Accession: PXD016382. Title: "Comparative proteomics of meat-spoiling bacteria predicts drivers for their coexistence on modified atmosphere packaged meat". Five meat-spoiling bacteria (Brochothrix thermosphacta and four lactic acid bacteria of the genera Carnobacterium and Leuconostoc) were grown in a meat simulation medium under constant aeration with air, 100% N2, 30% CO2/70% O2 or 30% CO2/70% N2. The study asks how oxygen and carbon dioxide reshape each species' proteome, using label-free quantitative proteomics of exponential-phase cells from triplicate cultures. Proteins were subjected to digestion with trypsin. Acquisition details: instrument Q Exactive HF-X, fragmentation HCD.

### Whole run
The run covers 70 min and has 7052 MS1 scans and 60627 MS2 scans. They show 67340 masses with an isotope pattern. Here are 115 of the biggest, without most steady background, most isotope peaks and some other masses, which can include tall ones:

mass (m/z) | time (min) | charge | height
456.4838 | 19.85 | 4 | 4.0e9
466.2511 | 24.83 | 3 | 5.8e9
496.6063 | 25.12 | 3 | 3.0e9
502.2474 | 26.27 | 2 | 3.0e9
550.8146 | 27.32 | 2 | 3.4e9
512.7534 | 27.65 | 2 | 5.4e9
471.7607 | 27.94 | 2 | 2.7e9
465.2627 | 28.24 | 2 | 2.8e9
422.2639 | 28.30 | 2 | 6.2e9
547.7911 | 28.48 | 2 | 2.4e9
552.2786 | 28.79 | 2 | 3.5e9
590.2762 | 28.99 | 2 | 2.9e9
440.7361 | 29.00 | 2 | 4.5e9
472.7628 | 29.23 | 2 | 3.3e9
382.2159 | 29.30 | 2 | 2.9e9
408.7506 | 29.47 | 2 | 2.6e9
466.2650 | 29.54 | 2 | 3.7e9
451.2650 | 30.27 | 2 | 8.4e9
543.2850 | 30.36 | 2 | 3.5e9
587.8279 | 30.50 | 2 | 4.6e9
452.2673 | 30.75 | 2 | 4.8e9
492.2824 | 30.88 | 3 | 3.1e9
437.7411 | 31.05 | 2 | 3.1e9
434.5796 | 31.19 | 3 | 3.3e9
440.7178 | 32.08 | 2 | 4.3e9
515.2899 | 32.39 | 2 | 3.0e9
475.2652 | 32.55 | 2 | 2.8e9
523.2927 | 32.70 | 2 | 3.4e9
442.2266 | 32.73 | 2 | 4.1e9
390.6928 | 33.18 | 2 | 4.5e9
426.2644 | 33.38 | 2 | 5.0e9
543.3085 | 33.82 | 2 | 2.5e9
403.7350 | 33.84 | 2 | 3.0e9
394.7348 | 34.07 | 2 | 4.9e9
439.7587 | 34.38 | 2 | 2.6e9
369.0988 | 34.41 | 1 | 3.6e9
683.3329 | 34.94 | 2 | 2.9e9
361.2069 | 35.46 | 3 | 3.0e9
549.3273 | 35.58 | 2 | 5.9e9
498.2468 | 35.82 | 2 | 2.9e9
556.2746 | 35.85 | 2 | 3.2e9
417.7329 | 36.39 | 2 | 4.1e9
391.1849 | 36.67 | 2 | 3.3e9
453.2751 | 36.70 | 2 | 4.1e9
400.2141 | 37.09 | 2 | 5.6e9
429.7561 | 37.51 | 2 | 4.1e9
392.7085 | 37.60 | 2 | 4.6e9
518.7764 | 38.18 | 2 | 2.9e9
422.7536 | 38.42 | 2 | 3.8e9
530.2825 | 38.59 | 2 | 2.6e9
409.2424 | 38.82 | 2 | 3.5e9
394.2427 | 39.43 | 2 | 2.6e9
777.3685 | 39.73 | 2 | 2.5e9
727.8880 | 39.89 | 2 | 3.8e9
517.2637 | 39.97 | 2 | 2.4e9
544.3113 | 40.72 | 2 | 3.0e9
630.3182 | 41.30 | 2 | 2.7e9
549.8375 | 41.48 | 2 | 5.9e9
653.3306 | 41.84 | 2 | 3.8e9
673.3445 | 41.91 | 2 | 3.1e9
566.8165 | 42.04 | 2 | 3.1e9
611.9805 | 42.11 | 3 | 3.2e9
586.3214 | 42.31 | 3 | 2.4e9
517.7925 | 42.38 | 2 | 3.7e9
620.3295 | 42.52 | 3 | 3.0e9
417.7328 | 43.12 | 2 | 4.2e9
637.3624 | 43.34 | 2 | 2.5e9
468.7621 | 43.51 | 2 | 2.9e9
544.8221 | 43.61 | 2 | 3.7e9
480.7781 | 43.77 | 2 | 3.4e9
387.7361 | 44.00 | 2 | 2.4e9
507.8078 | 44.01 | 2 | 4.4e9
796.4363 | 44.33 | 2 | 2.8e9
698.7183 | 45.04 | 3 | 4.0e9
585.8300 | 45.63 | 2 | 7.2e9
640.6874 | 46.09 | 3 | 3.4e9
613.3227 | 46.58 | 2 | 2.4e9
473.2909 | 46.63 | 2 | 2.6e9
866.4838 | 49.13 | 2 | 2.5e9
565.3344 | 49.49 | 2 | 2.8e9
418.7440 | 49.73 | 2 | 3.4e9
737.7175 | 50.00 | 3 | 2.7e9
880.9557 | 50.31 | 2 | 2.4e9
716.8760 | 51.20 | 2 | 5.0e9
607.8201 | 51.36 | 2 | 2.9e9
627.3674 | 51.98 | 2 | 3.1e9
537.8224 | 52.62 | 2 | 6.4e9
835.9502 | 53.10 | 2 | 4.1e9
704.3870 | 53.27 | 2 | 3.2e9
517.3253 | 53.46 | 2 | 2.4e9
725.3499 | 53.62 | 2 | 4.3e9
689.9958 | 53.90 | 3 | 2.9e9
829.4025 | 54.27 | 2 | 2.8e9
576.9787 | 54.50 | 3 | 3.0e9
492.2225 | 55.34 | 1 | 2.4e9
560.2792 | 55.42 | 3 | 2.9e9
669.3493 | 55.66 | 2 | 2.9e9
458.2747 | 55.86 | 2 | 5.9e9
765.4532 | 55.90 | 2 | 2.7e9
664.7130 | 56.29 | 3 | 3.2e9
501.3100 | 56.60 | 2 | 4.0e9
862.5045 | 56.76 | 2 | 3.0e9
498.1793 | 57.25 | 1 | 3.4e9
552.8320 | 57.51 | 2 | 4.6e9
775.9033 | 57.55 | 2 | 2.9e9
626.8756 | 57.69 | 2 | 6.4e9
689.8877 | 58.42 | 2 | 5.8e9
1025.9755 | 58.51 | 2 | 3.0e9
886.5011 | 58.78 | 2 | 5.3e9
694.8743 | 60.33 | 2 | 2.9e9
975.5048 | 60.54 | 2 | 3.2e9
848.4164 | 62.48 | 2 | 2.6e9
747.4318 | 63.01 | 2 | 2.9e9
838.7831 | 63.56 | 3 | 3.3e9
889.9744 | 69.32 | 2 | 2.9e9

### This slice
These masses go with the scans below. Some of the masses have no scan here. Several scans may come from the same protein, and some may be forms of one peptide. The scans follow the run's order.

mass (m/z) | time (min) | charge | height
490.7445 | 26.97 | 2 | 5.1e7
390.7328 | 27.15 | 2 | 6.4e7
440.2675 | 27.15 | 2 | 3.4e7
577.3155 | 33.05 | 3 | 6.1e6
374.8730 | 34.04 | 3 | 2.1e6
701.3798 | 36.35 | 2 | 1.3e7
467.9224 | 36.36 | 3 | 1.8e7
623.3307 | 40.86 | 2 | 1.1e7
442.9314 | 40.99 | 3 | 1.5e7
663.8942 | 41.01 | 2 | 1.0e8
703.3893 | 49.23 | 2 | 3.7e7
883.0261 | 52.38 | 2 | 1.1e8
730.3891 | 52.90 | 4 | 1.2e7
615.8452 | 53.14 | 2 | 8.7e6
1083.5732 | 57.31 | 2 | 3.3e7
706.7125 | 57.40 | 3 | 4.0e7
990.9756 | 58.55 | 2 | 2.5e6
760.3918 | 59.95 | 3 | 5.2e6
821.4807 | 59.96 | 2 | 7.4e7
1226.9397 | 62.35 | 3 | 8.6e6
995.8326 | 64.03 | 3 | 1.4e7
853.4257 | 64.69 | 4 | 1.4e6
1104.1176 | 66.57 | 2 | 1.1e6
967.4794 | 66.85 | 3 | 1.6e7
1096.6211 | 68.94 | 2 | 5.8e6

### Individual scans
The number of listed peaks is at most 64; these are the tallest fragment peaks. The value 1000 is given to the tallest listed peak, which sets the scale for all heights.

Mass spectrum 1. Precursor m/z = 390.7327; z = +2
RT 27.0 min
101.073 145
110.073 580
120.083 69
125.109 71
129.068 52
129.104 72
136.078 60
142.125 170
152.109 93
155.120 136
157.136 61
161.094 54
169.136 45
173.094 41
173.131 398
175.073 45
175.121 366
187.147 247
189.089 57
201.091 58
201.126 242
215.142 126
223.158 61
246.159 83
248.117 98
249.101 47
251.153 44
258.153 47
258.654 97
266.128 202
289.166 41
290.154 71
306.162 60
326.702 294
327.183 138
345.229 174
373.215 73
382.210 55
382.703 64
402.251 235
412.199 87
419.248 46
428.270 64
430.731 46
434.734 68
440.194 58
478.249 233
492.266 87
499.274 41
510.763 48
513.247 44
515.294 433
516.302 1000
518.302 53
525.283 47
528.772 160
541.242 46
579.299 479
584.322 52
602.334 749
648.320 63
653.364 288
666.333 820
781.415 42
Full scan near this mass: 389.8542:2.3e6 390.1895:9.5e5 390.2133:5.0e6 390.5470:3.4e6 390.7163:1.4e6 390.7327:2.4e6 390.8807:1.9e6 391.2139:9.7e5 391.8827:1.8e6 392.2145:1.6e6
Rank 1: GAHIINR 95%
Source protein: Phenylalanine--tRNA ligase beta subunit (pheT, A0AB35FXQ7)
Peak annotations: y(1) +R 175.121, y(2) +N 289.166, y(3) +I 402.251, y(5)++ +HI 326.702, b(2) +GA 129.068, b(3) +H 266.128, b(3)-H2O 248.117, a(2) 101.073, imm(H) 110.073

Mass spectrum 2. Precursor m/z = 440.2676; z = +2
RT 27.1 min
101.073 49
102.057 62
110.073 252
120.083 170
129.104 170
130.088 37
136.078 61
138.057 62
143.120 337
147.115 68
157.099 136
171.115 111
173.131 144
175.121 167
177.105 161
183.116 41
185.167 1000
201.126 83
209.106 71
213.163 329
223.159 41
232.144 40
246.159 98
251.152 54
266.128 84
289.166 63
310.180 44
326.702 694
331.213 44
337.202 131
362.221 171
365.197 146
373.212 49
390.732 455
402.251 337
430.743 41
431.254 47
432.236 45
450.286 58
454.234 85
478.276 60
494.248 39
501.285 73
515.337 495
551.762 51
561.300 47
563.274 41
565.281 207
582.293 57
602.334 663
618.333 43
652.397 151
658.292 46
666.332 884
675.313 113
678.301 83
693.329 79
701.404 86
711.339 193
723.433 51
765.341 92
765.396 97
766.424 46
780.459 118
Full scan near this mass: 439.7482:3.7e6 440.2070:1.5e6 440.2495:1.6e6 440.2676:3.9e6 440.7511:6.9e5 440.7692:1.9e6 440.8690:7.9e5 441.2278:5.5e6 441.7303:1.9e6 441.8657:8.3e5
Against scan 1, the neutral mass is about 99.07 Da heavier. The two peak together, so the shorter may have broken off the longer in the ion source. Recurring here: scan 1's y(1), y(2), y(3) and y(5)++. Shifted by that mass: that scan's b(3) to 365.197 (b(4) here).
Rank 1: VGAHIINR 99%
Source protein: Phenylalanine--tRNA ligase beta subunit (pheT, A0AB35FXQ7)
Peak annotations: y(1) +R 175.121, y(2) +N 289.166, y(3) +I 402.251, y(4) +I 515.337, y(5) +H 652.397, y(5)++ 326.702, y(6) +A 723.433, y(6)++ 362.221, y(7) +G 780.459, y(7)++ 390.732, b(2) +VG 157.099, b(4) +AH 365.197, a(2) 129.104, a(4) 337.202, int. GAH 266.128, imm(H) 110.073

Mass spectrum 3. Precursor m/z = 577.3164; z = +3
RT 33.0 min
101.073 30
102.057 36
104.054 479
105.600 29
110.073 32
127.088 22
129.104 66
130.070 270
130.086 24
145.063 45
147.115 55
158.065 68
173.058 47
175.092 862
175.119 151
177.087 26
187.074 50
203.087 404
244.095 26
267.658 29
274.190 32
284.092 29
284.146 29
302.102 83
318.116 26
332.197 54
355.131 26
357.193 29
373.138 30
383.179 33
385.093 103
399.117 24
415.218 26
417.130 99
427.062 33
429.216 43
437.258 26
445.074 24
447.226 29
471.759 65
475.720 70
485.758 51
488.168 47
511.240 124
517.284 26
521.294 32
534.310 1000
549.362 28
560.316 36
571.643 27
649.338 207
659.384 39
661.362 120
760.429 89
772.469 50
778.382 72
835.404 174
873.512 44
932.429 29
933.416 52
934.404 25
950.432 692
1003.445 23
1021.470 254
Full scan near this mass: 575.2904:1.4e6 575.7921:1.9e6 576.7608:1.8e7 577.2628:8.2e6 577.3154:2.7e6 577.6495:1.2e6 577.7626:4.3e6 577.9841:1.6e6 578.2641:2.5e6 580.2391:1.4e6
Rank 1: RAEKNEELVTLDGQK 90%
Source protein: Phenylalanine--tRNA ligase beta subunit (pheT, A0AB35FXQ7)
Peak annotations: y(1) +K 147.115, y(3) +GQ 332.197, y(4) +D 447.226, y(5) +L 560.316, y(6) +T 661.362, y(7) +V 760.429, y(8) +L 873.512, y(8)++ 437.258, b(3) +RAE 357.193, b(7)++ 429.216, b(8)++ +L 485.758, y(1)-H2O 129.104, y(1)-NH3 130.086, p-NH3+++ 571.643, imm(Q) 101.073, imm(E) 102.057

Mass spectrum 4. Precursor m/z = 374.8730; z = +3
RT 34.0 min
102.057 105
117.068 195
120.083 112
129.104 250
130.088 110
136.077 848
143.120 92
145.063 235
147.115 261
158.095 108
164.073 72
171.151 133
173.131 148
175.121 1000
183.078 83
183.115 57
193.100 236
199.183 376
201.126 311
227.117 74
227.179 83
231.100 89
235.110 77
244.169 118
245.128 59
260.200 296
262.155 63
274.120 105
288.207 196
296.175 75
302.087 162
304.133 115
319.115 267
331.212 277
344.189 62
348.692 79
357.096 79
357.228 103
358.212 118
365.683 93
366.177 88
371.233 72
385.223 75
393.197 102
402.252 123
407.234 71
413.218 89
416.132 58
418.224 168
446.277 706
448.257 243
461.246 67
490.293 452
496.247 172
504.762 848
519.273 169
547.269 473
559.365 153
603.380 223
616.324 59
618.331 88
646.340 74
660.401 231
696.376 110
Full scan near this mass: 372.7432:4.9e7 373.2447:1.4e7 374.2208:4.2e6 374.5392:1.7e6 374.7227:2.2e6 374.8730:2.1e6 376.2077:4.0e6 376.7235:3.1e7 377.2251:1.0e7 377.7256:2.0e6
Rank 1: ISRFPQMSR selected as M+1 99%
Source protein: Phenylalanine--tRNA ligase beta subunit (pheT, A0AB35FXQ7)
Peak annotations: y(1) +R 175.121, y(2) +S 262.155, y(3) +M 393.197, y(7)++ 461.246, y(8)++ +S 504.762, b(2) +IS 201.126, b(3) +R 357.228, y(1)-NH3 158.095, y(2)-NH3 245.128, y(8)-NH3++ 496.247, b(2)-H2O 183.115, a(2) 173.131, imm(F) 120.083

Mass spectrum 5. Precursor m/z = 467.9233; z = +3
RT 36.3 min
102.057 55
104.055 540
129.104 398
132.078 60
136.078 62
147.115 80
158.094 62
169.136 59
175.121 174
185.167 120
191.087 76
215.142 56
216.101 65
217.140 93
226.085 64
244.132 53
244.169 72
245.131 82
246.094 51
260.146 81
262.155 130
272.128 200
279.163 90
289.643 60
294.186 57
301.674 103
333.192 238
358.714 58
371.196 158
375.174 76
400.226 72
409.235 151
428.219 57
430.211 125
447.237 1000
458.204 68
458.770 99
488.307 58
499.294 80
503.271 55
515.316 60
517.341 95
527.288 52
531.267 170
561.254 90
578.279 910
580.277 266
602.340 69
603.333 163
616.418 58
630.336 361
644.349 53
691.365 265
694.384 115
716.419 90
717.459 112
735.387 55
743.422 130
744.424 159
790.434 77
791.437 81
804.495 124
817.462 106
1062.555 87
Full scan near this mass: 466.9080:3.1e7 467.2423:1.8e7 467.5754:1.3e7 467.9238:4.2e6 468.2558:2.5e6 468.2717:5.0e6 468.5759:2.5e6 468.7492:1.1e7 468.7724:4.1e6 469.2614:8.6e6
Rank 1: NEELVTLDGQKR 90%
Source protein: Phenylalanine--tRNA ligase beta subunit (pheT, A0AB35FXQ7)
Peak annotations: y(1) +R 175.121, y(5) 603.333, y(6) +L 716.419, y(6)++ 358.714, y(7) +T 817.462, y(7)++ 409.235, y(8)++ +V 458.770, y(9)++ +L 515.316, y(1)-NH3 158.094, y(7)-H2O++ 400.226, b(2)-H2O 226.085, a(2) 216.101, imm(E) 102.057

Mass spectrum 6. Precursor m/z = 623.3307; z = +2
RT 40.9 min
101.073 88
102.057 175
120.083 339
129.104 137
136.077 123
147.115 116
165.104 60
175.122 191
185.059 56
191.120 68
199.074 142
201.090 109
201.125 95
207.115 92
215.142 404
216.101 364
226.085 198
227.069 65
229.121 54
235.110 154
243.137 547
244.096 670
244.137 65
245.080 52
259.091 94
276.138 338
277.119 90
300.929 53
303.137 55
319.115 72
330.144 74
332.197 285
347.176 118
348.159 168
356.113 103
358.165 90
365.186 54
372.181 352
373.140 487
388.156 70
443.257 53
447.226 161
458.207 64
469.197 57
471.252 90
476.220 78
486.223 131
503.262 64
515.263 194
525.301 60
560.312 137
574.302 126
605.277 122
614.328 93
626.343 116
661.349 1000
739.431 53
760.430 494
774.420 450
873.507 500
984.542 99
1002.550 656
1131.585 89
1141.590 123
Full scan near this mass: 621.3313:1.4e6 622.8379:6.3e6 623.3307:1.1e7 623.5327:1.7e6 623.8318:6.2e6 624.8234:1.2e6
Compared with scan 5, this peptide measures about 156.10 Da lighter. Moved by the same mass: scan 5's y(5) to 447.226 (y(4) here), y(6) to 560.312 (y(5) here), y(7) to 661.349 (y(6) here).
Rank 1: NEELVTLDGQK 99%
Source protein: Phenylalanine--tRNA ligase beta subunit (pheT, A0AB35FXQ7)
Peak annotations: y(1) +K 147.115, y(3) +GQ 332.197, y(4) +D 447.226, y(5) +L 560.312, y(6) +T 661.349, y(7) +V 760.430, y(8) +L 873.507, y(9) +E 1002.550, y(10) +E 1131.585, b(2) +NE 244.096, b(3) +E 373.140, b(4) +L 486.223, y(1)-H2O 129.104, y(9)-H2O 984.542, b(2)-H2O 226.085, b(2)-NH3 227.069, b(3)-NH3 356.113, b(4)-NH3 469.197, a(2) 216.101, p-H2O++ 614.328, int. VT 201.125, int. TL 215.142, int. LD 229.121, int. ELVT 443.257, imm(Q) 101.073, imm(E) 102.057
Another precursor seems to contribute: IEEVLSANVDR [z=2] - y(1) 175.122, b(2) 243.137, b(3) 372.181, b(4) 471.252, y(4) 503.262, y(5) 574.302, y(7) 774.420

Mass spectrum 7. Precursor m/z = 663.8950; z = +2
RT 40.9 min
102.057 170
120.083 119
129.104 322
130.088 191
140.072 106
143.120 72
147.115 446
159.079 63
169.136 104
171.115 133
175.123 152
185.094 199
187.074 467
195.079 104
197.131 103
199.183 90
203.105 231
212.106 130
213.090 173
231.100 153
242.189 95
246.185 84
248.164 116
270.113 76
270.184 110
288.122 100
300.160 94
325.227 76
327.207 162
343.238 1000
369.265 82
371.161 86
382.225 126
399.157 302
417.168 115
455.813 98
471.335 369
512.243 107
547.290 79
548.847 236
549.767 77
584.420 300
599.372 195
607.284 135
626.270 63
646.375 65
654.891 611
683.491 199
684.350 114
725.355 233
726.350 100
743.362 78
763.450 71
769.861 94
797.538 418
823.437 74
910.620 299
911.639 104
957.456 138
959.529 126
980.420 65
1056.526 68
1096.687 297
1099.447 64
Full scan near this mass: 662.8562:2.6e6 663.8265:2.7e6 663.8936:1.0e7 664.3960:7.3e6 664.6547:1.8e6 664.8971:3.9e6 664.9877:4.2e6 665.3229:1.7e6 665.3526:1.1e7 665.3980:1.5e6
Rank 1: ETGELNVLKPVK 99%
Source protein: Phenylalanine--tRNA ligase beta subunit (pheT, A0AB35FXQ7)
Peak annotations: y(1) +K 147.115, y(2) +V 246.185, y(3) +P 343.238, y(4) +K 471.335, y(5) +L 584.420, y(6) +V 683.491, y(7) +N 797.538, y(8) +L 910.620, y(8)++ 455.813, y(10) +GE 1096.687, y(10)++ 548.847, y(11)++ +T 599.372, b(2) +ET 231.100, b(3) +G 288.122, b(4) +E 417.168, b(7) +LNV 743.362, y(1)-H2O 129.104, y(1)-NH3 130.088, y(3)-H2O 325.227, b(2)-H2O 213.090, b(3)-H2O 270.113, b(4)-H2O 399.157, b(5)-H2O 512.243, b(7)-H2O 725.355, a(1) 102.057, a(2) 203.105, p-H2O++ 654.891, int. TG 159.079, int. PV-CO 169.136, int. GE 187.074, int. PV 197.131, int. LK 242.189, int. GEL 300.160, int. LNV 327.207

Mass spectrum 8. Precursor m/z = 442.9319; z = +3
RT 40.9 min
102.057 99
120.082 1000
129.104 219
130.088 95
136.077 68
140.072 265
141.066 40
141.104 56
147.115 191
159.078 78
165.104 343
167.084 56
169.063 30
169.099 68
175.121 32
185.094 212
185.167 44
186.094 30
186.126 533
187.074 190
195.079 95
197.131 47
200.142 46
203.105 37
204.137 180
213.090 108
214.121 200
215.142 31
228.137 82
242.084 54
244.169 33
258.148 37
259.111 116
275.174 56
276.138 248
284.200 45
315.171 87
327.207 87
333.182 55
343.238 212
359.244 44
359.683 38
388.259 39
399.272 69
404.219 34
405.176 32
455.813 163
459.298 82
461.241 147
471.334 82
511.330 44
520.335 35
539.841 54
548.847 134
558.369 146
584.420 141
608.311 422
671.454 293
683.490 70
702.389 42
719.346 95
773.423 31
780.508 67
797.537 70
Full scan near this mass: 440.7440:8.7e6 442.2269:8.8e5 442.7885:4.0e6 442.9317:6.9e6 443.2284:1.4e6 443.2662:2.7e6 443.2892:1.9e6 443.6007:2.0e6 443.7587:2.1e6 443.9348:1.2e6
Same neutral mass as scan 7, in a different charge state and at about the same time. Recurring here: scan 7's y(1), y(3), y(4), y(5), y(6), y(7), y(8)++ and y(10)++.
Rank 1: ETGELNVLKPVK 99%
Source protein: Phenylalanine--tRNA ligase beta subunit (pheT, A0AB35FXQ7)
Peak annotations: y(1) +K 147.115, y(3) +PV 343.238, y(4) +K 471.334, y(5) +L 584.420, y(6) +V 683.490, y(7) +N 797.537, y(7)++ 399.272, y(8)++ +L 455.813, y(9)++ +E 520.335, y(10)++ +G 548.847, y(1)-H2O 129.104, y(1)-NH3 130.088, y(5)-NH3++ 284.200, y(7)-NH3 780.508, y(9)-H2O++ 511.330, y(10)-H2O++ 539.841, b(2)-H2O 213.090, a(1) 102.057, a(2) 203.105
Another precursor seems to contribute: NVIVALQK [z=2] - b(2) 214.121, y(2) 275.174, b(3) 327.207, y(3) 388.259, y(4) 459.298, y(5) 558.369, y(6) 671.454

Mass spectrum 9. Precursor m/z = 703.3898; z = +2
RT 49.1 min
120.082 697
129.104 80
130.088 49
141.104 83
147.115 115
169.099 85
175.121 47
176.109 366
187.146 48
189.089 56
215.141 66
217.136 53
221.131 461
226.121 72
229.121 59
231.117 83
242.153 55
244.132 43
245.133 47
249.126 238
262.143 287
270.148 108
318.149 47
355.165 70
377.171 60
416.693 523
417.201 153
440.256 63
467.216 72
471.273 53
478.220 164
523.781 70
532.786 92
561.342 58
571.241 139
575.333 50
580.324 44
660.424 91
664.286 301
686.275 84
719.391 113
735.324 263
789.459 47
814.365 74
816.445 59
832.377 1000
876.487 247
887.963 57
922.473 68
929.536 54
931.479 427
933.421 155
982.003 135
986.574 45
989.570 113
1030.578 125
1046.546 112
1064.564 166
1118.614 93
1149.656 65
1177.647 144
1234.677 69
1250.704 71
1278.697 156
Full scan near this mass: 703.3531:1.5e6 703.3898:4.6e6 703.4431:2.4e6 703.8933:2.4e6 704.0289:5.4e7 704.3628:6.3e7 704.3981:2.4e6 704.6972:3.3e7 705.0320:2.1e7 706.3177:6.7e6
Rank 1: TSVEISEVTTLAR 90%
Source protein: Phenylalanine--tRNA ligase beta subunit (pheT, A0AB35FXQ7)
Peak annotations: y(1) +R 175.121, y(5) 561.342, y(7) +EV 789.459, y(8) +S 876.487, y(9) +I 989.570, y(10) +E 1118.614, b(2) +TS 189.089, b(4) +VE 417.201, b(3)-H2O 270.148

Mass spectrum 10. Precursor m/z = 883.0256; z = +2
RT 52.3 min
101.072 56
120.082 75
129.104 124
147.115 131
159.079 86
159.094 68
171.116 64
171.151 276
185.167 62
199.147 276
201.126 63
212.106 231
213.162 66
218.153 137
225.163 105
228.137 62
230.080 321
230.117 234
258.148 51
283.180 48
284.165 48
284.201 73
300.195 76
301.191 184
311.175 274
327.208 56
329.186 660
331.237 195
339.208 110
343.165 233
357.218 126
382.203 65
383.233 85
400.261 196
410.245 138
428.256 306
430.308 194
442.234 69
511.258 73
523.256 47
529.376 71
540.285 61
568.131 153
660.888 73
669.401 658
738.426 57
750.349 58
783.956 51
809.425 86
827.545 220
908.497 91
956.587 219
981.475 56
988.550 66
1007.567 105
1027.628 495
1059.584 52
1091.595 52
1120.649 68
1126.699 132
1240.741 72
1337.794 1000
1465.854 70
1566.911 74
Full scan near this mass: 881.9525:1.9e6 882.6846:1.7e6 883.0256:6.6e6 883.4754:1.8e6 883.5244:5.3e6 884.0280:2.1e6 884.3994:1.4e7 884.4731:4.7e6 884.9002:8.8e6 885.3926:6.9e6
Rank 1: VVTGAPNVAEGQLVVLAK 99%
Source protein: Phenylalanine--tRNA ligase beta subunit (pheT, A0AB35FXQ7)
Peak annotations: y(1) +K 147.115, y(2) +A 218.153, y(3) +L 331.237, y(4) +V 430.308, y(5) +V 529.376, y(8) +GQL 827.545, y(9) +E 956.587, y(10) +A 1027.628, y(11) +V 1126.699, y(12) +N 1240.741, y(13) +P 1337.794, y(13)++ 669.401, y(15) +GA 1465.854, y(16) +T 1566.911, y(16)++ 783.956, b(2) +VV 199.147, b(3) +T 300.195, b(4) +G 357.218, b(5) +A 428.256, b(8) +PNV 738.426, y(1)-H2O 129.104, y(2)-NH3 201.126, y(13)-NH3++ 660.888, b(4)-H2O 339.208, b(5)-H2O 410.245, a(2) 171.151, a(5) 400.261, int. TG 159.079, int. VA 171.116, int. LV-CO 185.167, int. PN 212.106, int. LV 213.162, int. TGA 230.117, int. VTG 258.148, int. VLA 284.201, int. PNV 311.175, int. VTGA 329.186, int. PNVAE 511.258, imm(Q) 101.072

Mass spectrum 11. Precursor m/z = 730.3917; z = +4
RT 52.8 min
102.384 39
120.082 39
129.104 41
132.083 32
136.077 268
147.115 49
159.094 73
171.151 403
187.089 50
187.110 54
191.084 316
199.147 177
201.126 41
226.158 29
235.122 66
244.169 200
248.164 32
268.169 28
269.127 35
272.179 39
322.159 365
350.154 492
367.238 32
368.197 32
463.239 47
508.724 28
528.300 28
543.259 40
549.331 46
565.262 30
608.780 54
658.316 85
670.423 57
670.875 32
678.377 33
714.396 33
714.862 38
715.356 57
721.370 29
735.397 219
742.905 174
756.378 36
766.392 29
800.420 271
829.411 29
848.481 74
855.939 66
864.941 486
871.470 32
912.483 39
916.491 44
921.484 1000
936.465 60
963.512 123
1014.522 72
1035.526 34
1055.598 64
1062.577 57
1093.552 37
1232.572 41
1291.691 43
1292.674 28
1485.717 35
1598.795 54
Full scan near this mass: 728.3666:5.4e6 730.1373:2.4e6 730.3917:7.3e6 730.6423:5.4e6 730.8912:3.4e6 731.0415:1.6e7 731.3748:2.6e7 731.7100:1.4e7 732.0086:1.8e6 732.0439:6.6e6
Rank 1: VVSVIPHPDSDHMVITQVDIGESTLTK selected as M+1 60%; VVSVLPHPDSDHMVITQVDIGESTLTK selected as M+1 25%
I/L variants: identical fragment masses.
Source protein: Phenylalanine--tRNA ligase beta subunit (pheT, A0AB35FXQ7)
Peak annotations, taking the likeliest candidate: y(1) +K 147.115, y(2) +T 248.164, y(5) +STL 549.331, y(6) +E 678.377, y(7) +G 735.397, y(8) +I 848.481, y(9) +D 963.512, y(10) +V 1062.577, y(12) +TQ 1291.691, y(20)++ 1093.552, b(2) +VV 199.147, b(19)++ 1035.526, y(1)-H2O 129.104, b(3)-H2O 268.169, b(4)-H2O 367.238, a(2) 171.151

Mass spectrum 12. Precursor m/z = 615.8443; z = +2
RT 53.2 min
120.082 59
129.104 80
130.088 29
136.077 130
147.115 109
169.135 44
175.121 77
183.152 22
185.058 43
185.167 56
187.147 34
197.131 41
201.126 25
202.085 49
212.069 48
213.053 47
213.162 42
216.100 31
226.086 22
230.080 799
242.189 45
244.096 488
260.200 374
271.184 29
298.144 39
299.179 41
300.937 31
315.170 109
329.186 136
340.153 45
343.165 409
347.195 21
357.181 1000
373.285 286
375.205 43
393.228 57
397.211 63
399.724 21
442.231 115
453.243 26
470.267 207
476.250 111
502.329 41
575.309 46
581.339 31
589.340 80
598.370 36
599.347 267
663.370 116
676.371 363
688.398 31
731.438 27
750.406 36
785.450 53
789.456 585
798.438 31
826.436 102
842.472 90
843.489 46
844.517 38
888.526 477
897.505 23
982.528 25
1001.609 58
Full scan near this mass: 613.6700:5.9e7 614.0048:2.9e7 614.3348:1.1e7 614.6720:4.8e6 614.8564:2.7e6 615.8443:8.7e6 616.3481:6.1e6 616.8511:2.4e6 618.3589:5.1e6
Rank 1: DNIVLSLTAER 99%
Source protein: Phenylalanine--tRNA ligase beta subunit (pheT, A0AB35FXQ7)
Peak annotations: y(1) +R 175.121, y(3) +AE 375.205, y(4) +T 476.250, y(5) +L 589.340, y(6) +S 676.371, y(7) +L 789.456, y(8) +V 888.526, y(9) +I 1001.609, b(2) +DN 230.080, b(3) +I 343.165, b(4) +V 442.231, b(2)-H2O 212.069, b(2)-NH3 213.053, a(2) 202.085, a(3) 315.170, int. IV-CO 185.167, int. LS 201.126, int. IV 213.162

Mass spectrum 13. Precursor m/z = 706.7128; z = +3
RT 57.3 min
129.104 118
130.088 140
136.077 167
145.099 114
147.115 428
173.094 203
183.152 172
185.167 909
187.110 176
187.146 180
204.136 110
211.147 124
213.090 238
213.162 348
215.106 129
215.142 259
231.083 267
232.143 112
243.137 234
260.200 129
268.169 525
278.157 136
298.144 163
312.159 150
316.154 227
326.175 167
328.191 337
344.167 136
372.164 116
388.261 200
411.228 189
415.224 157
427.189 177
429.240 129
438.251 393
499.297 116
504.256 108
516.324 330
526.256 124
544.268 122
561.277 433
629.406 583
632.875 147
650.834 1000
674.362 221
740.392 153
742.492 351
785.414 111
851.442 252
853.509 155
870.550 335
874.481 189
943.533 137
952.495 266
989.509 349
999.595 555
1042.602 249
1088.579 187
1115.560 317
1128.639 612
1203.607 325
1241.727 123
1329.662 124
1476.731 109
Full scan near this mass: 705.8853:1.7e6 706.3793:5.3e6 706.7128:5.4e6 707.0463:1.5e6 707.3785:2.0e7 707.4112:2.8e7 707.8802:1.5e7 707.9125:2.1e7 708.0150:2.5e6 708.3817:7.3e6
Rank 1: LVDVTLFDVYTGENLPHGK selected as M+1 95%
Source protein: Phenylalanine--tRNA ligase beta subunit (pheT, A0AB35FXQ7)
Peak annotations: y(1) +K 147.115, y(2) +G 204.136, y(4) +PH 438.251, y(8) 851.442, y(9) +T 952.495, y(10) +Y 1115.560, y(12) +DV 1329.662, y(13) +F 1476.731, b(2) +LV 213.162, b(3) +D 328.191, y(1)-H2O 129.104, y(1)-NH3 130.088, y(2)-NH3 187.110, a(2) 185.167, int. DVT-H2O 298.144, int. DVT 316.154, int. VDVT 415.224, int. DVTL 429.240, imm(Y) 136.077

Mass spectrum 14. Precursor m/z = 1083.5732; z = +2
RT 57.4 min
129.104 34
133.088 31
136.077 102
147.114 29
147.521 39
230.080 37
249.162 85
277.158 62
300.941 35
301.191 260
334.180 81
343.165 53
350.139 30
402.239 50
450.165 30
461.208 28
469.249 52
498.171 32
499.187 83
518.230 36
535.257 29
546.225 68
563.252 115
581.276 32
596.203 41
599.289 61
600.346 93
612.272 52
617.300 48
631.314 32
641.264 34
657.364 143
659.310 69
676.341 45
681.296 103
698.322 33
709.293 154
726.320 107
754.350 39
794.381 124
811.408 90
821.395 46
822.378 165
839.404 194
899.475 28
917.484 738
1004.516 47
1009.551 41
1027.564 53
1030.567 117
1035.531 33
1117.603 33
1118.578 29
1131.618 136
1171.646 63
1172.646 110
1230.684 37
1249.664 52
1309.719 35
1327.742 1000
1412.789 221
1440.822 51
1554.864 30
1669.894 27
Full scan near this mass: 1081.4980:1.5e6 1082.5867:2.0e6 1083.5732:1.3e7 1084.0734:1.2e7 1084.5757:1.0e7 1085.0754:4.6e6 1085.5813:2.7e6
Rank 1: LYGYDNLPVTLPYGPTTPGK 99%
Source protein: Phenylalanine--tRNA ligase beta subunit (pheT, A0AB35FXQ7)
Peak annotations: y(1) +K 147.114, y(3) +PG 301.191, y(4) +T 402.239, y(6) +PT 600.346, y(7) +G 657.364, y(9) +PY 917.484, y(10) +L 1030.567, y(11) +T 1131.618, y(12) +V 1230.684, y(13) +P 1327.742, y(14) +L 1440.822, y(15) +N 1554.864, y(16) +D 1669.894, b(2) +LY 277.158, b(3) +G 334.180, b(5) +YD 612.272, b(6) +N 726.320, b(7) +L 839.404, b(9) +PV 1035.531, b(11) +TL 1249.664, y(1)-H2O 129.104, y(9)-H2O 899.475, y(13)-H2O 1309.719, b(6)-NH3 709.293, b(7)-H2O 821.395, b(7)-NH3 822.378, a(2) 249.162, a(6) 698.322, a(7) 811.408, int. DN 230.080, int. DNL 343.165, int. GYDN 450.165, int. YGYD 499.187, int. PYGPTT 617.300, imm(Y) 136.077

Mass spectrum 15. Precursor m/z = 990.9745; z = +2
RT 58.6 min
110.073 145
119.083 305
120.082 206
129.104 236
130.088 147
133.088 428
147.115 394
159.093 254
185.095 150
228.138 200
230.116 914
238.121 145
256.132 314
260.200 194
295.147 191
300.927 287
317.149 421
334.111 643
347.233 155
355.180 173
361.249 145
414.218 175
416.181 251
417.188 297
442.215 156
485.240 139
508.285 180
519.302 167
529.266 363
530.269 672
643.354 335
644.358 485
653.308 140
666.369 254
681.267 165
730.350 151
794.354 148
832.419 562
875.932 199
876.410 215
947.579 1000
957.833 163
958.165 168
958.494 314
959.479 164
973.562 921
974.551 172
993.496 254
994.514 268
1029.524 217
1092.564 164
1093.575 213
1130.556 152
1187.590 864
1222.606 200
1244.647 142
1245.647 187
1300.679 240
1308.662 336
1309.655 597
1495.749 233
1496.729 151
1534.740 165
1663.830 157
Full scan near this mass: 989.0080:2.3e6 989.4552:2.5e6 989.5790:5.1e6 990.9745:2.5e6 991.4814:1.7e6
Rank 1: ADM[Oxidation]LSM[Oxidation]IGTAYEFGAMLK 99%
Source protein: Phenylalanine--tRNA ligase beta subunit (pheT, A0AB35FXQ7)
Peak annotations: y(1) +K 147.115, y(2) +L 260.200, y(5) +GAM 519.302, y(6) +F 666.369, y(9) +AYE 1029.524, y(11) +GT 1187.590, y(12) +I 1300.679, y(14) +SM[Oxidation] 1534.740, b(3) +ADM[Oxidation] 334.111, b(6) +LSM[Oxidation] 681.267, b(7) +I 794.354, y(1)-H2O 129.104, y(1)-NH3 130.088, b(7)-CH4SO 730.350, int. GTA 230.116, imm(F) 120.082

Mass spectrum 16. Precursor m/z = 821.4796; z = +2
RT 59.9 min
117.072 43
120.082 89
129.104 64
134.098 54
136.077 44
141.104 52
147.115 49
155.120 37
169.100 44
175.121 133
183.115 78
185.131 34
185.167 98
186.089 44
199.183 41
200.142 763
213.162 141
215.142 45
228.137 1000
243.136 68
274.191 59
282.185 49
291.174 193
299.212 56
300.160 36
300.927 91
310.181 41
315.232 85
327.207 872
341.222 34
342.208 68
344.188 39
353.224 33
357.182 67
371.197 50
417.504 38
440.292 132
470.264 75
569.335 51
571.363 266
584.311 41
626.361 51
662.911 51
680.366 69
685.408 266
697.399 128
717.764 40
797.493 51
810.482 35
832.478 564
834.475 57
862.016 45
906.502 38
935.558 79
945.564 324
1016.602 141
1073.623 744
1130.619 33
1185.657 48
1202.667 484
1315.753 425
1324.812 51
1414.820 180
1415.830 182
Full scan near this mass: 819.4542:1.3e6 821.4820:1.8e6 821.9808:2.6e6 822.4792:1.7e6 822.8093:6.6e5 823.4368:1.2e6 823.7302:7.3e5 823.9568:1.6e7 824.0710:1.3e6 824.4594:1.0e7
Rank 1: NIVLEGAIFNPSLVR 99%
Source protein: Phenylalanine--tRNA ligase beta subunit (pheT, A0AB35FXQ7)
Peak annotations: y(1) +R 175.121, y(2) +V 274.191, y(5) +PSL 571.363, y(6) +N 685.408, y(7) +F 832.478, y(8) +I 945.564, y(9) +A 1016.602, y(10) +G 1073.623, y(11) +E 1202.667, y(12) +L 1315.753, y(13) +V 1414.820, b(2) +NI 228.137, b(3) +V 327.207, b(4) +L 440.292, b(5) +E 569.335, b(6) +G 626.361, b(7) +A 697.399, b(8) +I 810.482, b(3)-NH3 310.181, b(7)-NH3 680.366, a(2) 200.142, a(3) 299.212, int. AI 185.131, int. IV-CO 185.167, int. IV 213.162, int. LE-CO 215.142, int. LE 243.136, int. LEG 300.160, int. VLE 342.208, int. LEGA 371.197, imm(F) 120.082, y(13) iso1 1415.830

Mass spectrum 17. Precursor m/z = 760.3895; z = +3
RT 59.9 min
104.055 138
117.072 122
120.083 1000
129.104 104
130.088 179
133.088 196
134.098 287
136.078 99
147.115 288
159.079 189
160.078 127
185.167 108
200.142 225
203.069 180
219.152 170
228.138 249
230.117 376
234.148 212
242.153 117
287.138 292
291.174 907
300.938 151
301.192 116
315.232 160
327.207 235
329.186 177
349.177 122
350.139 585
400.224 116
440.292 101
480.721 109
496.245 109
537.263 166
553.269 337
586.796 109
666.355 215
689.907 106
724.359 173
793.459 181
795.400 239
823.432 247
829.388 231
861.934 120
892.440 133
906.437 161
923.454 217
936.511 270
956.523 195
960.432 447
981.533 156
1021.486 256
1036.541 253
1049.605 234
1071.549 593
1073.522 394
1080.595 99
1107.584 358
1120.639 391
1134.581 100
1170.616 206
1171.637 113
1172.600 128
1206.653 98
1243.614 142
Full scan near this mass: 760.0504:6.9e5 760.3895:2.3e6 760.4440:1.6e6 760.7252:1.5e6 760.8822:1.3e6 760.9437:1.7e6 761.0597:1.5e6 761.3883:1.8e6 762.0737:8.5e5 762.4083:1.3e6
Rank 1: LRGEDSNGMLVALQEIGFDSK 99%
Source protein: Phenylalanine--tRNA ligase beta subunit (pheT, A0AB35FXQ7)
Peak annotations: y(1) +K 147.115, y(2) +S 234.148, y(3) +D 349.177, y(4) +F 496.245, y(5) +G 553.269, y(6) +I 666.355, y(7) +E 795.400, y(8) +Q 923.454, y(9) +L 1036.541, y(10) +A 1107.584, y(11) +V 1206.653, b(8) 829.388, b(9) +M 960.432, b(9)++ 480.721, b(10) +L 1073.522, b(10)++ 537.263, b(11) +V 1172.600, b(11)++ 586.796, b(12) +A 1243.614, y(1)-H2O 129.104, y(1)-NH3 130.088, y(8)-NH3 906.437, int. FDS 350.139, imm(M) 104.055, imm(F) 120.083
Another precursor seems to contribute: TANIALLVYEDGIK [z=2] - b(3) 287.138, b(4) 400.224, y(6) 724.359, y(7) 823.432, y(8) 936.511, y(9) 1049.605, y(10) 1120.639

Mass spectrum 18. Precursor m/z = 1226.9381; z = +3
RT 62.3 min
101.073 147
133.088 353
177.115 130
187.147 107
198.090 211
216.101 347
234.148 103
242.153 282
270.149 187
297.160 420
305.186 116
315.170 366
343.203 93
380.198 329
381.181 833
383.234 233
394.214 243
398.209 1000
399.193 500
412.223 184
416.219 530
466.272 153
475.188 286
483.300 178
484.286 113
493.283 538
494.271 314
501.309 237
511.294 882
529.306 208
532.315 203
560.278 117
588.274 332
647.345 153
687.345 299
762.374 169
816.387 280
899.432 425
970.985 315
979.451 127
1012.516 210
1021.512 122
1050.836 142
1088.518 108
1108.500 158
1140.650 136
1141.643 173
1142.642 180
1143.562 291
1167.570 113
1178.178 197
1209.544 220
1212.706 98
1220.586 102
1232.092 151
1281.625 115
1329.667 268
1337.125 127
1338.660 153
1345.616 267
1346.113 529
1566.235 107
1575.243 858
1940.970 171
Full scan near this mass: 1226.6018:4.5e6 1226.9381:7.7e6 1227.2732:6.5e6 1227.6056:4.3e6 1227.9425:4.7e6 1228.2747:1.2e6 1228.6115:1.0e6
Rank 1: QSVTIPDFDLVEYETPASDQISVMIHDDNLASK selected as M+1 99%
Source protein: Phenylalanine--tRNA ligase beta subunit (pheT, A0AB35FXQ7)
Peak annotations: y(2) +SK 234.148, y(3) +A 305.186, y(5) +NL 532.315, y(6) +D 647.345, y(7) +D 762.374, y(8) +H 899.432, y(9) +I 1012.516, y(10) +M 1143.562, y(12) +SV 1329.667, y(18) 1940.970, y(18)++ 970.985, y(19)++ +T 1021.512, y(21)++ +YE 1167.570, y(22)++ +E 1232.092, y(23)++ +V 1281.625, y(28)++ 1575.243, b(2) +QS 216.101, b(3) +V 315.170, b(4) +T 416.219, b(5) +I 529.306, b(2)-H2O 198.090, b(3)-H2O 297.160, b(4)-H2O 398.209, b(4)-NH3 399.193, b(5)-H2O 511.294, a(1) 101.073, a(5) 501.309, int. QI 242.153, int. TPA 270.149, int. PDFD 475.188, int. PDFDL 588.274, int. PDFDLV 687.345

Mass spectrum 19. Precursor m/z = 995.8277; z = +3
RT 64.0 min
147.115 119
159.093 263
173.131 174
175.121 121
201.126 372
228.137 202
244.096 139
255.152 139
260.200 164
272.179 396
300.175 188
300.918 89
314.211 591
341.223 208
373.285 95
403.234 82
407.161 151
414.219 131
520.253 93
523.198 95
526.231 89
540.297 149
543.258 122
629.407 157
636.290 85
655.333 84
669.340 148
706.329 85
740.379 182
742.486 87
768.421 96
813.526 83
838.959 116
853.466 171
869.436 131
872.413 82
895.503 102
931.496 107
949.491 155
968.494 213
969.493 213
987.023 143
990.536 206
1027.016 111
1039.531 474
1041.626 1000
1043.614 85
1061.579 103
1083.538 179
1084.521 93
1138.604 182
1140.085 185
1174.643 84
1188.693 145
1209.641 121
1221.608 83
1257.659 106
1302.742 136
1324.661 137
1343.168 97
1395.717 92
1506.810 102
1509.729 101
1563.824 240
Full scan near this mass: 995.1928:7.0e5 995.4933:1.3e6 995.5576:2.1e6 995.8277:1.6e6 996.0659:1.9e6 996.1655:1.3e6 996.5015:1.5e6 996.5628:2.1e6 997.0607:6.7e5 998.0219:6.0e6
Rank 1: WLNEYLNNSIDLNADAVADLAEHVER selected as M+1 99%
Source protein: Phenylalanine--tRNA ligase beta subunit (pheT, A0AB35FXQ7)
Peak annotations: y(1) +R 175.121, y(3) +VE 403.234, y(4) +H 540.297, y(5) +E 669.340, y(6) +A 740.379, y(7) +L 853.466, y(8) +D 968.494, y(9) +A 1039.531, y(10) +V 1138.604, y(11) +A 1209.641, y(12) +D 1324.661, y(13) +A 1395.717, y(14) +N 1509.729, y(16)++ +DL 869.436, y(18)++ +SI 969.493, y(20)++ +NN 1083.538, y(21)++ +L 1140.085, y(22)++ +Y 1221.608, y(24)++ +NE 1343.168, b(2) +WL 300.175, b(3) +N 414.219, b(4) +E 543.258, b(5) +Y 706.329, b(4)-NH3 526.231, a(2) 272.179, int. SI-CO 173.131, int. SI 201.126, int. LN 228.137, int. NE 244.096, int. NEY 407.161, imm(W) 159.093

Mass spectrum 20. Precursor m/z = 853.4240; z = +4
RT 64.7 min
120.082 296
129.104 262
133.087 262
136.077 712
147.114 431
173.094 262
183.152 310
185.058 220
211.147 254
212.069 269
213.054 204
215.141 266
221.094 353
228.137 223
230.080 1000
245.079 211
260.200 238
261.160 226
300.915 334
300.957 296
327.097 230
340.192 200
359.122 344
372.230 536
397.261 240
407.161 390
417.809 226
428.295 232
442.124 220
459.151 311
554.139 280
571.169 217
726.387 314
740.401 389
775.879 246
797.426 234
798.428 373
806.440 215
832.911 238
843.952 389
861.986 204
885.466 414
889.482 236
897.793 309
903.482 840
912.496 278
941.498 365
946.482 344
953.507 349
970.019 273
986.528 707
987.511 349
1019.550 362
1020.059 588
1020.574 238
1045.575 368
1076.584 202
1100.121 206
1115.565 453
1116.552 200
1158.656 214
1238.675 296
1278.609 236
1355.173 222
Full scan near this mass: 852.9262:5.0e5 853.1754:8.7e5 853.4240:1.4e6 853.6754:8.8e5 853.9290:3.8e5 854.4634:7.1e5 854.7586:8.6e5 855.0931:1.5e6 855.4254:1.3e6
Rank 1: DNNDELPIEIEHVAGVLTGN[Deamidated]YETSSWQHLK selected as M+1 50%; DNNDELPIEIEHVAGVLTGNYETSSWQHLK selected as M+2 35%; DNN[Deamidated]DELPIEIEHVAGVLTGNYETSSWQHLK selected as M+1 5%
Deamidation and a 13C precursor both add about 1 Da.
Source protein: Phenylalanine--tRNA ligase beta subunit (pheT, A0AB35FXQ7)
Peak annotations, taking the likeliest candidate: y(1) +K 147.114, y(2) +L 260.200, y(3) +H 397.261, y(6) +SWQ 798.428, y(7) +S 885.466, y(8) +T 986.528, y(9) +E 1115.565, y(10) +Y 1278.609, y(14)++ 832.911, y(17)++ +AGV 946.482, y(24)++ 1355.173, y(25)+++ +L 941.498, b(2) +DN 230.080, b(4) +ND 459.151, y(1)-H2O 129.104, y(18)-NH3++ 987.511, b(2)-H2O 212.069, b(2)-NH3 213.054, b(3)-NH3 327.097, b(4)-NH3 442.124, b(5)-NH3 571.169, int. VAG 228.137, int. ELP 340.192, int. NDE 359.122, imm(Y) 136.077

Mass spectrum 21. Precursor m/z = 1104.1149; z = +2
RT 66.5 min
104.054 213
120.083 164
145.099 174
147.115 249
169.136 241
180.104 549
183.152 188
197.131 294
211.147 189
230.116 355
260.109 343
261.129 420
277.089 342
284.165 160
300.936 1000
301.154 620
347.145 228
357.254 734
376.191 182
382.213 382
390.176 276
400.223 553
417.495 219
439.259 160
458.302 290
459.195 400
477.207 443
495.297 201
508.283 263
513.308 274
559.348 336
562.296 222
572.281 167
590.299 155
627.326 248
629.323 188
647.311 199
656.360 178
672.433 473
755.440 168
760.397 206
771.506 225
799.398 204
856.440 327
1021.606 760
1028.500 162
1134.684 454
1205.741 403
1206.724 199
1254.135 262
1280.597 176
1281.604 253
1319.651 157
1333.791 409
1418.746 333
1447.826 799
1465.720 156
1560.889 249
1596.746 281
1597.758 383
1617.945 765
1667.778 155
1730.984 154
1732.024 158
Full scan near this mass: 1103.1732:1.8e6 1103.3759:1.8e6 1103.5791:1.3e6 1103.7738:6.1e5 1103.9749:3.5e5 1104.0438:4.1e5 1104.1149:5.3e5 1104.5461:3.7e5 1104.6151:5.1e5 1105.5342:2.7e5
Rank 1: IM[Oxidation]ESLGLNQAISYVLTTPLK 99%
Source protein: Phenylalanine--tRNA ligase beta subunit (pheT, A0AB35FXQ7)
Peak annotations: y(1) +K 147.115, y(3) +PL 357.254, y(4) +T 458.302, y(5) +T 559.348, y(6) +L 672.433, y(7) +V 771.506, y(9) +SY 1021.606, y(10) +I 1134.684, y(11) +A 1205.741, y(12) +Q 1333.791, y(13) +N 1447.826, y(14) +L 1560.889, y(15) +G 1617.945, b(2) +IM[Oxidation] 261.129, b(3) +E 390.176, b(4) +S 477.207, b(5) +L 590.299, b(6) +G 647.311, b(7) +L 760.397, b(2)-CH4SO 197.131, b(4)-H2O 459.195, b(5)-H2O 572.281, b(8)-H2O 856.440, a(5) 562.296, int. PL-CO 183.152, int. PL 211.147, int. M[Oxidation]E 277.089, int. QAIS 400.223, imm(M) 104.054

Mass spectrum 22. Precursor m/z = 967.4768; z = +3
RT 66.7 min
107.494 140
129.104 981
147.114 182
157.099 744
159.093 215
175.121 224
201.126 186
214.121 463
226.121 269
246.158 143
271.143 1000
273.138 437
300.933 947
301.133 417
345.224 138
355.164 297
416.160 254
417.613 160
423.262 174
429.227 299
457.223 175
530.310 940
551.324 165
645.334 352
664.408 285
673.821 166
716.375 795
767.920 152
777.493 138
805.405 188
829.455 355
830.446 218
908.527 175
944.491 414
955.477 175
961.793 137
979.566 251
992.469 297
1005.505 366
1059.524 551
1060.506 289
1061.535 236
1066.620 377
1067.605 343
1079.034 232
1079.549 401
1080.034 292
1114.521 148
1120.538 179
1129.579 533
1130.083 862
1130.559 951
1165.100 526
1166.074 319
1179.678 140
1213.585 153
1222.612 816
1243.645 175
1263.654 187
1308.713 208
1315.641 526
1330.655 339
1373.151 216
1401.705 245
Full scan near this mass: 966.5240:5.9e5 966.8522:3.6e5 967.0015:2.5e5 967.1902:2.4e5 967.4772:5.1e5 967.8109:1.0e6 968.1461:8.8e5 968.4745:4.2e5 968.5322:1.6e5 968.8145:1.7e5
Rank 1: GVNWDATFTALDHAASLADDIADGQVAR 99%
Source protein: Phenylalanine--tRNA ligase beta subunit (pheT, A0AB35FXQ7)
Peak annotations: y(1) +R 175.121, y(2) +A 246.158, y(3) +V 345.224, y(5) +GQ 530.310, y(6) +D 645.334, y(7) +A 716.375, y(8) +I 829.455, y(9) +D 944.491, y(10) +D 1059.524, y(11) +A 1130.559, y(12) +L 1243.645, y(13) +S 1330.655, y(14) +A 1401.705, y(16)++ +HA 805.405, y(20)++ 1005.505, y(21)++ +F 1079.034, y(22)++ +T 1129.579, y(23)++ +A 1165.100, y(24)++ +D 1222.612, y(25)++ +W 1315.641, b(2) +GV 157.099, b(3) +N 271.143, b(4) +W 457.223, b(9) 992.469, y(22)-H2O++ 1120.538, y(24)-H2O++ 1213.585, a(2) 129.104, a(4) 429.227, p-NH3+++ 961.793, int. SL 201.126, int. VN 214.121, int. NW-CO 273.138, int. NW 301.133, int. NWD 416.160, imm(W) 159.093, y(22)++ iso1 1130.083

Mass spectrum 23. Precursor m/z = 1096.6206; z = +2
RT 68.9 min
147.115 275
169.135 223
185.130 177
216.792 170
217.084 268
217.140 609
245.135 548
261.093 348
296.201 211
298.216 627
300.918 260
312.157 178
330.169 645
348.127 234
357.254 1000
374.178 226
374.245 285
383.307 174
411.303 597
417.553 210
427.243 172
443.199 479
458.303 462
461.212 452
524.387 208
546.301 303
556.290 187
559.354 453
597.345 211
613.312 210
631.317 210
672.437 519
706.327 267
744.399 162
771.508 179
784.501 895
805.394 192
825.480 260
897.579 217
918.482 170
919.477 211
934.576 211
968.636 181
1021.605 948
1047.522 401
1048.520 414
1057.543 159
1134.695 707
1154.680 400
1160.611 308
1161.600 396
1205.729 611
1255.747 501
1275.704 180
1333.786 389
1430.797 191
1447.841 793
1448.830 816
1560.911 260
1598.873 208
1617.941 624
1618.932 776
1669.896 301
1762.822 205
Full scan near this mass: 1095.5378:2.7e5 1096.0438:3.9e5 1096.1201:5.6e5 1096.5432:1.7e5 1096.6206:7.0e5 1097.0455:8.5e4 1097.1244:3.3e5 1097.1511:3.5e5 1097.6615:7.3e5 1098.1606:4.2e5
Rank 1: IMESLGLNQAISYVLTTPLK selected as M+1 99%
Source protein: Phenylalanine--tRNA ligase beta subunit (pheT, A0AB35FXQ7)
Peak annotations: y(1) +K 147.115, y(3) +PL 357.254, y(4) +T 458.303, y(5) +T 559.354, y(6) +L 672.437, y(7) +V 771.508, y(8) +Y 934.576, y(9) +S 1021.605, y(10) +I 1134.695, y(11) +A 1205.729, y(12) +Q 1333.786, y(13) +N 1447.841, y(14) +L 1560.911, y(15) +G 1617.941, b(2) +IM 245.135, b(3) +E 374.178, b(4) +S 461.212, b(6) +LG 631.317, b(7) +L 744.399, b(10) +NQA 1057.543, y(13)-NH3 1430.797, b(4)-H2O 443.199, b(5)-H2O 556.290, b(6)-H2O 613.312, a(2) 217.140, int. AI 185.130, int. ES 217.084, int. ME 261.093, int. ESL-H2O 312.157, int. ESL 330.169, int. MES 348.127, y(15) iso1 1618.932

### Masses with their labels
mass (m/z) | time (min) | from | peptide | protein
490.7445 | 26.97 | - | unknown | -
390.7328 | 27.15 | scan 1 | GAHIINR | pheT
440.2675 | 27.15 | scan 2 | VGAHIINR | pheT
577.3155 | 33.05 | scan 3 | RAEKNEELVTLDGQK | pheT
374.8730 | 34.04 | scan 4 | ISRFPQMSR selected as M+1 | pheT
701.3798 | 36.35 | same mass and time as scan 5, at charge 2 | NEELVTLDGQKR | pheT
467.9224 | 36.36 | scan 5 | NEELVTLDGQKR | pheT
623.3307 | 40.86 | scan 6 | NEELVTLDGQK | pheT
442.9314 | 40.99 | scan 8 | ETGELNVLKPVK | pheT
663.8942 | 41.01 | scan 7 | ETGELNVLKPVK | pheT
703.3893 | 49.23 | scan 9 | TSVEISEVTTLAR | pheT
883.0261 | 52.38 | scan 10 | VVTGAPNVAEGQLVVLAK | pheT
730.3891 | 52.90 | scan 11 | VVSVIPHPDSDHMVITQVDIGESTLTK selected as M+1 (I or L uncertain) | pheT
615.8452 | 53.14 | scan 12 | DNIVLSLTAER | pheT
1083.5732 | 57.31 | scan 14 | LYGYDNLPVTLPYGPTTPGK | pheT
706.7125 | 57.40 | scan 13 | LVDVTLFDVYTGENLPHGK selected as M+1 | pheT
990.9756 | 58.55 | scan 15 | ADM[Oxidation]LSM[Oxidation]IGTAYEFGAMLK | pheT
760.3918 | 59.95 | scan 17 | LRGEDSNGMLVALQEIGFDSK | pheT
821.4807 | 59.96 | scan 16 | NIVLEGAIFNPSLVR | pheT
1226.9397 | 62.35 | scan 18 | QSVTIPDFDLVEYETPASDQISVMIHDDNLASK selected as M+1 | pheT
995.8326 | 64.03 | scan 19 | WLNEYLNNSIDLNADAVADLAEHVER selected as M+1 | pheT
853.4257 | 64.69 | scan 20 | DNNDELPIEIEHVAGVLTGN[Deamidated]YETSSWQHLK selected as M+1 (uncertain) | pheT
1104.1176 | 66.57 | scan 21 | IM[Oxidation]ESLGLNQAISYVLTTPLK | pheT
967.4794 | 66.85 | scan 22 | GVNWDATFTALDHAASLADDIADGQVAR | pheT
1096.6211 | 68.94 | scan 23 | IMESLGLNQAISYVLTTPLK selected as M+1 | pheT

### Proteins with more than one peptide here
- Scans 1, 2, 3, 4, 5, 6, 7, 8, 9, 10, 11, 12, 13, 14, 15, 16, 17, 18, 19, 20, 21, 22 and 23: 21 peptides of Phenylalanine--tRNA ligase beta subunit (pheT, A0AB35FXQ7). These scans cover residues 7-45, 55-140, 185-235, 300-315, 351-365, 384-411, 422-432, 488-507, 521-540, 602-631, 725-733 and 760-778 of its 819 residues.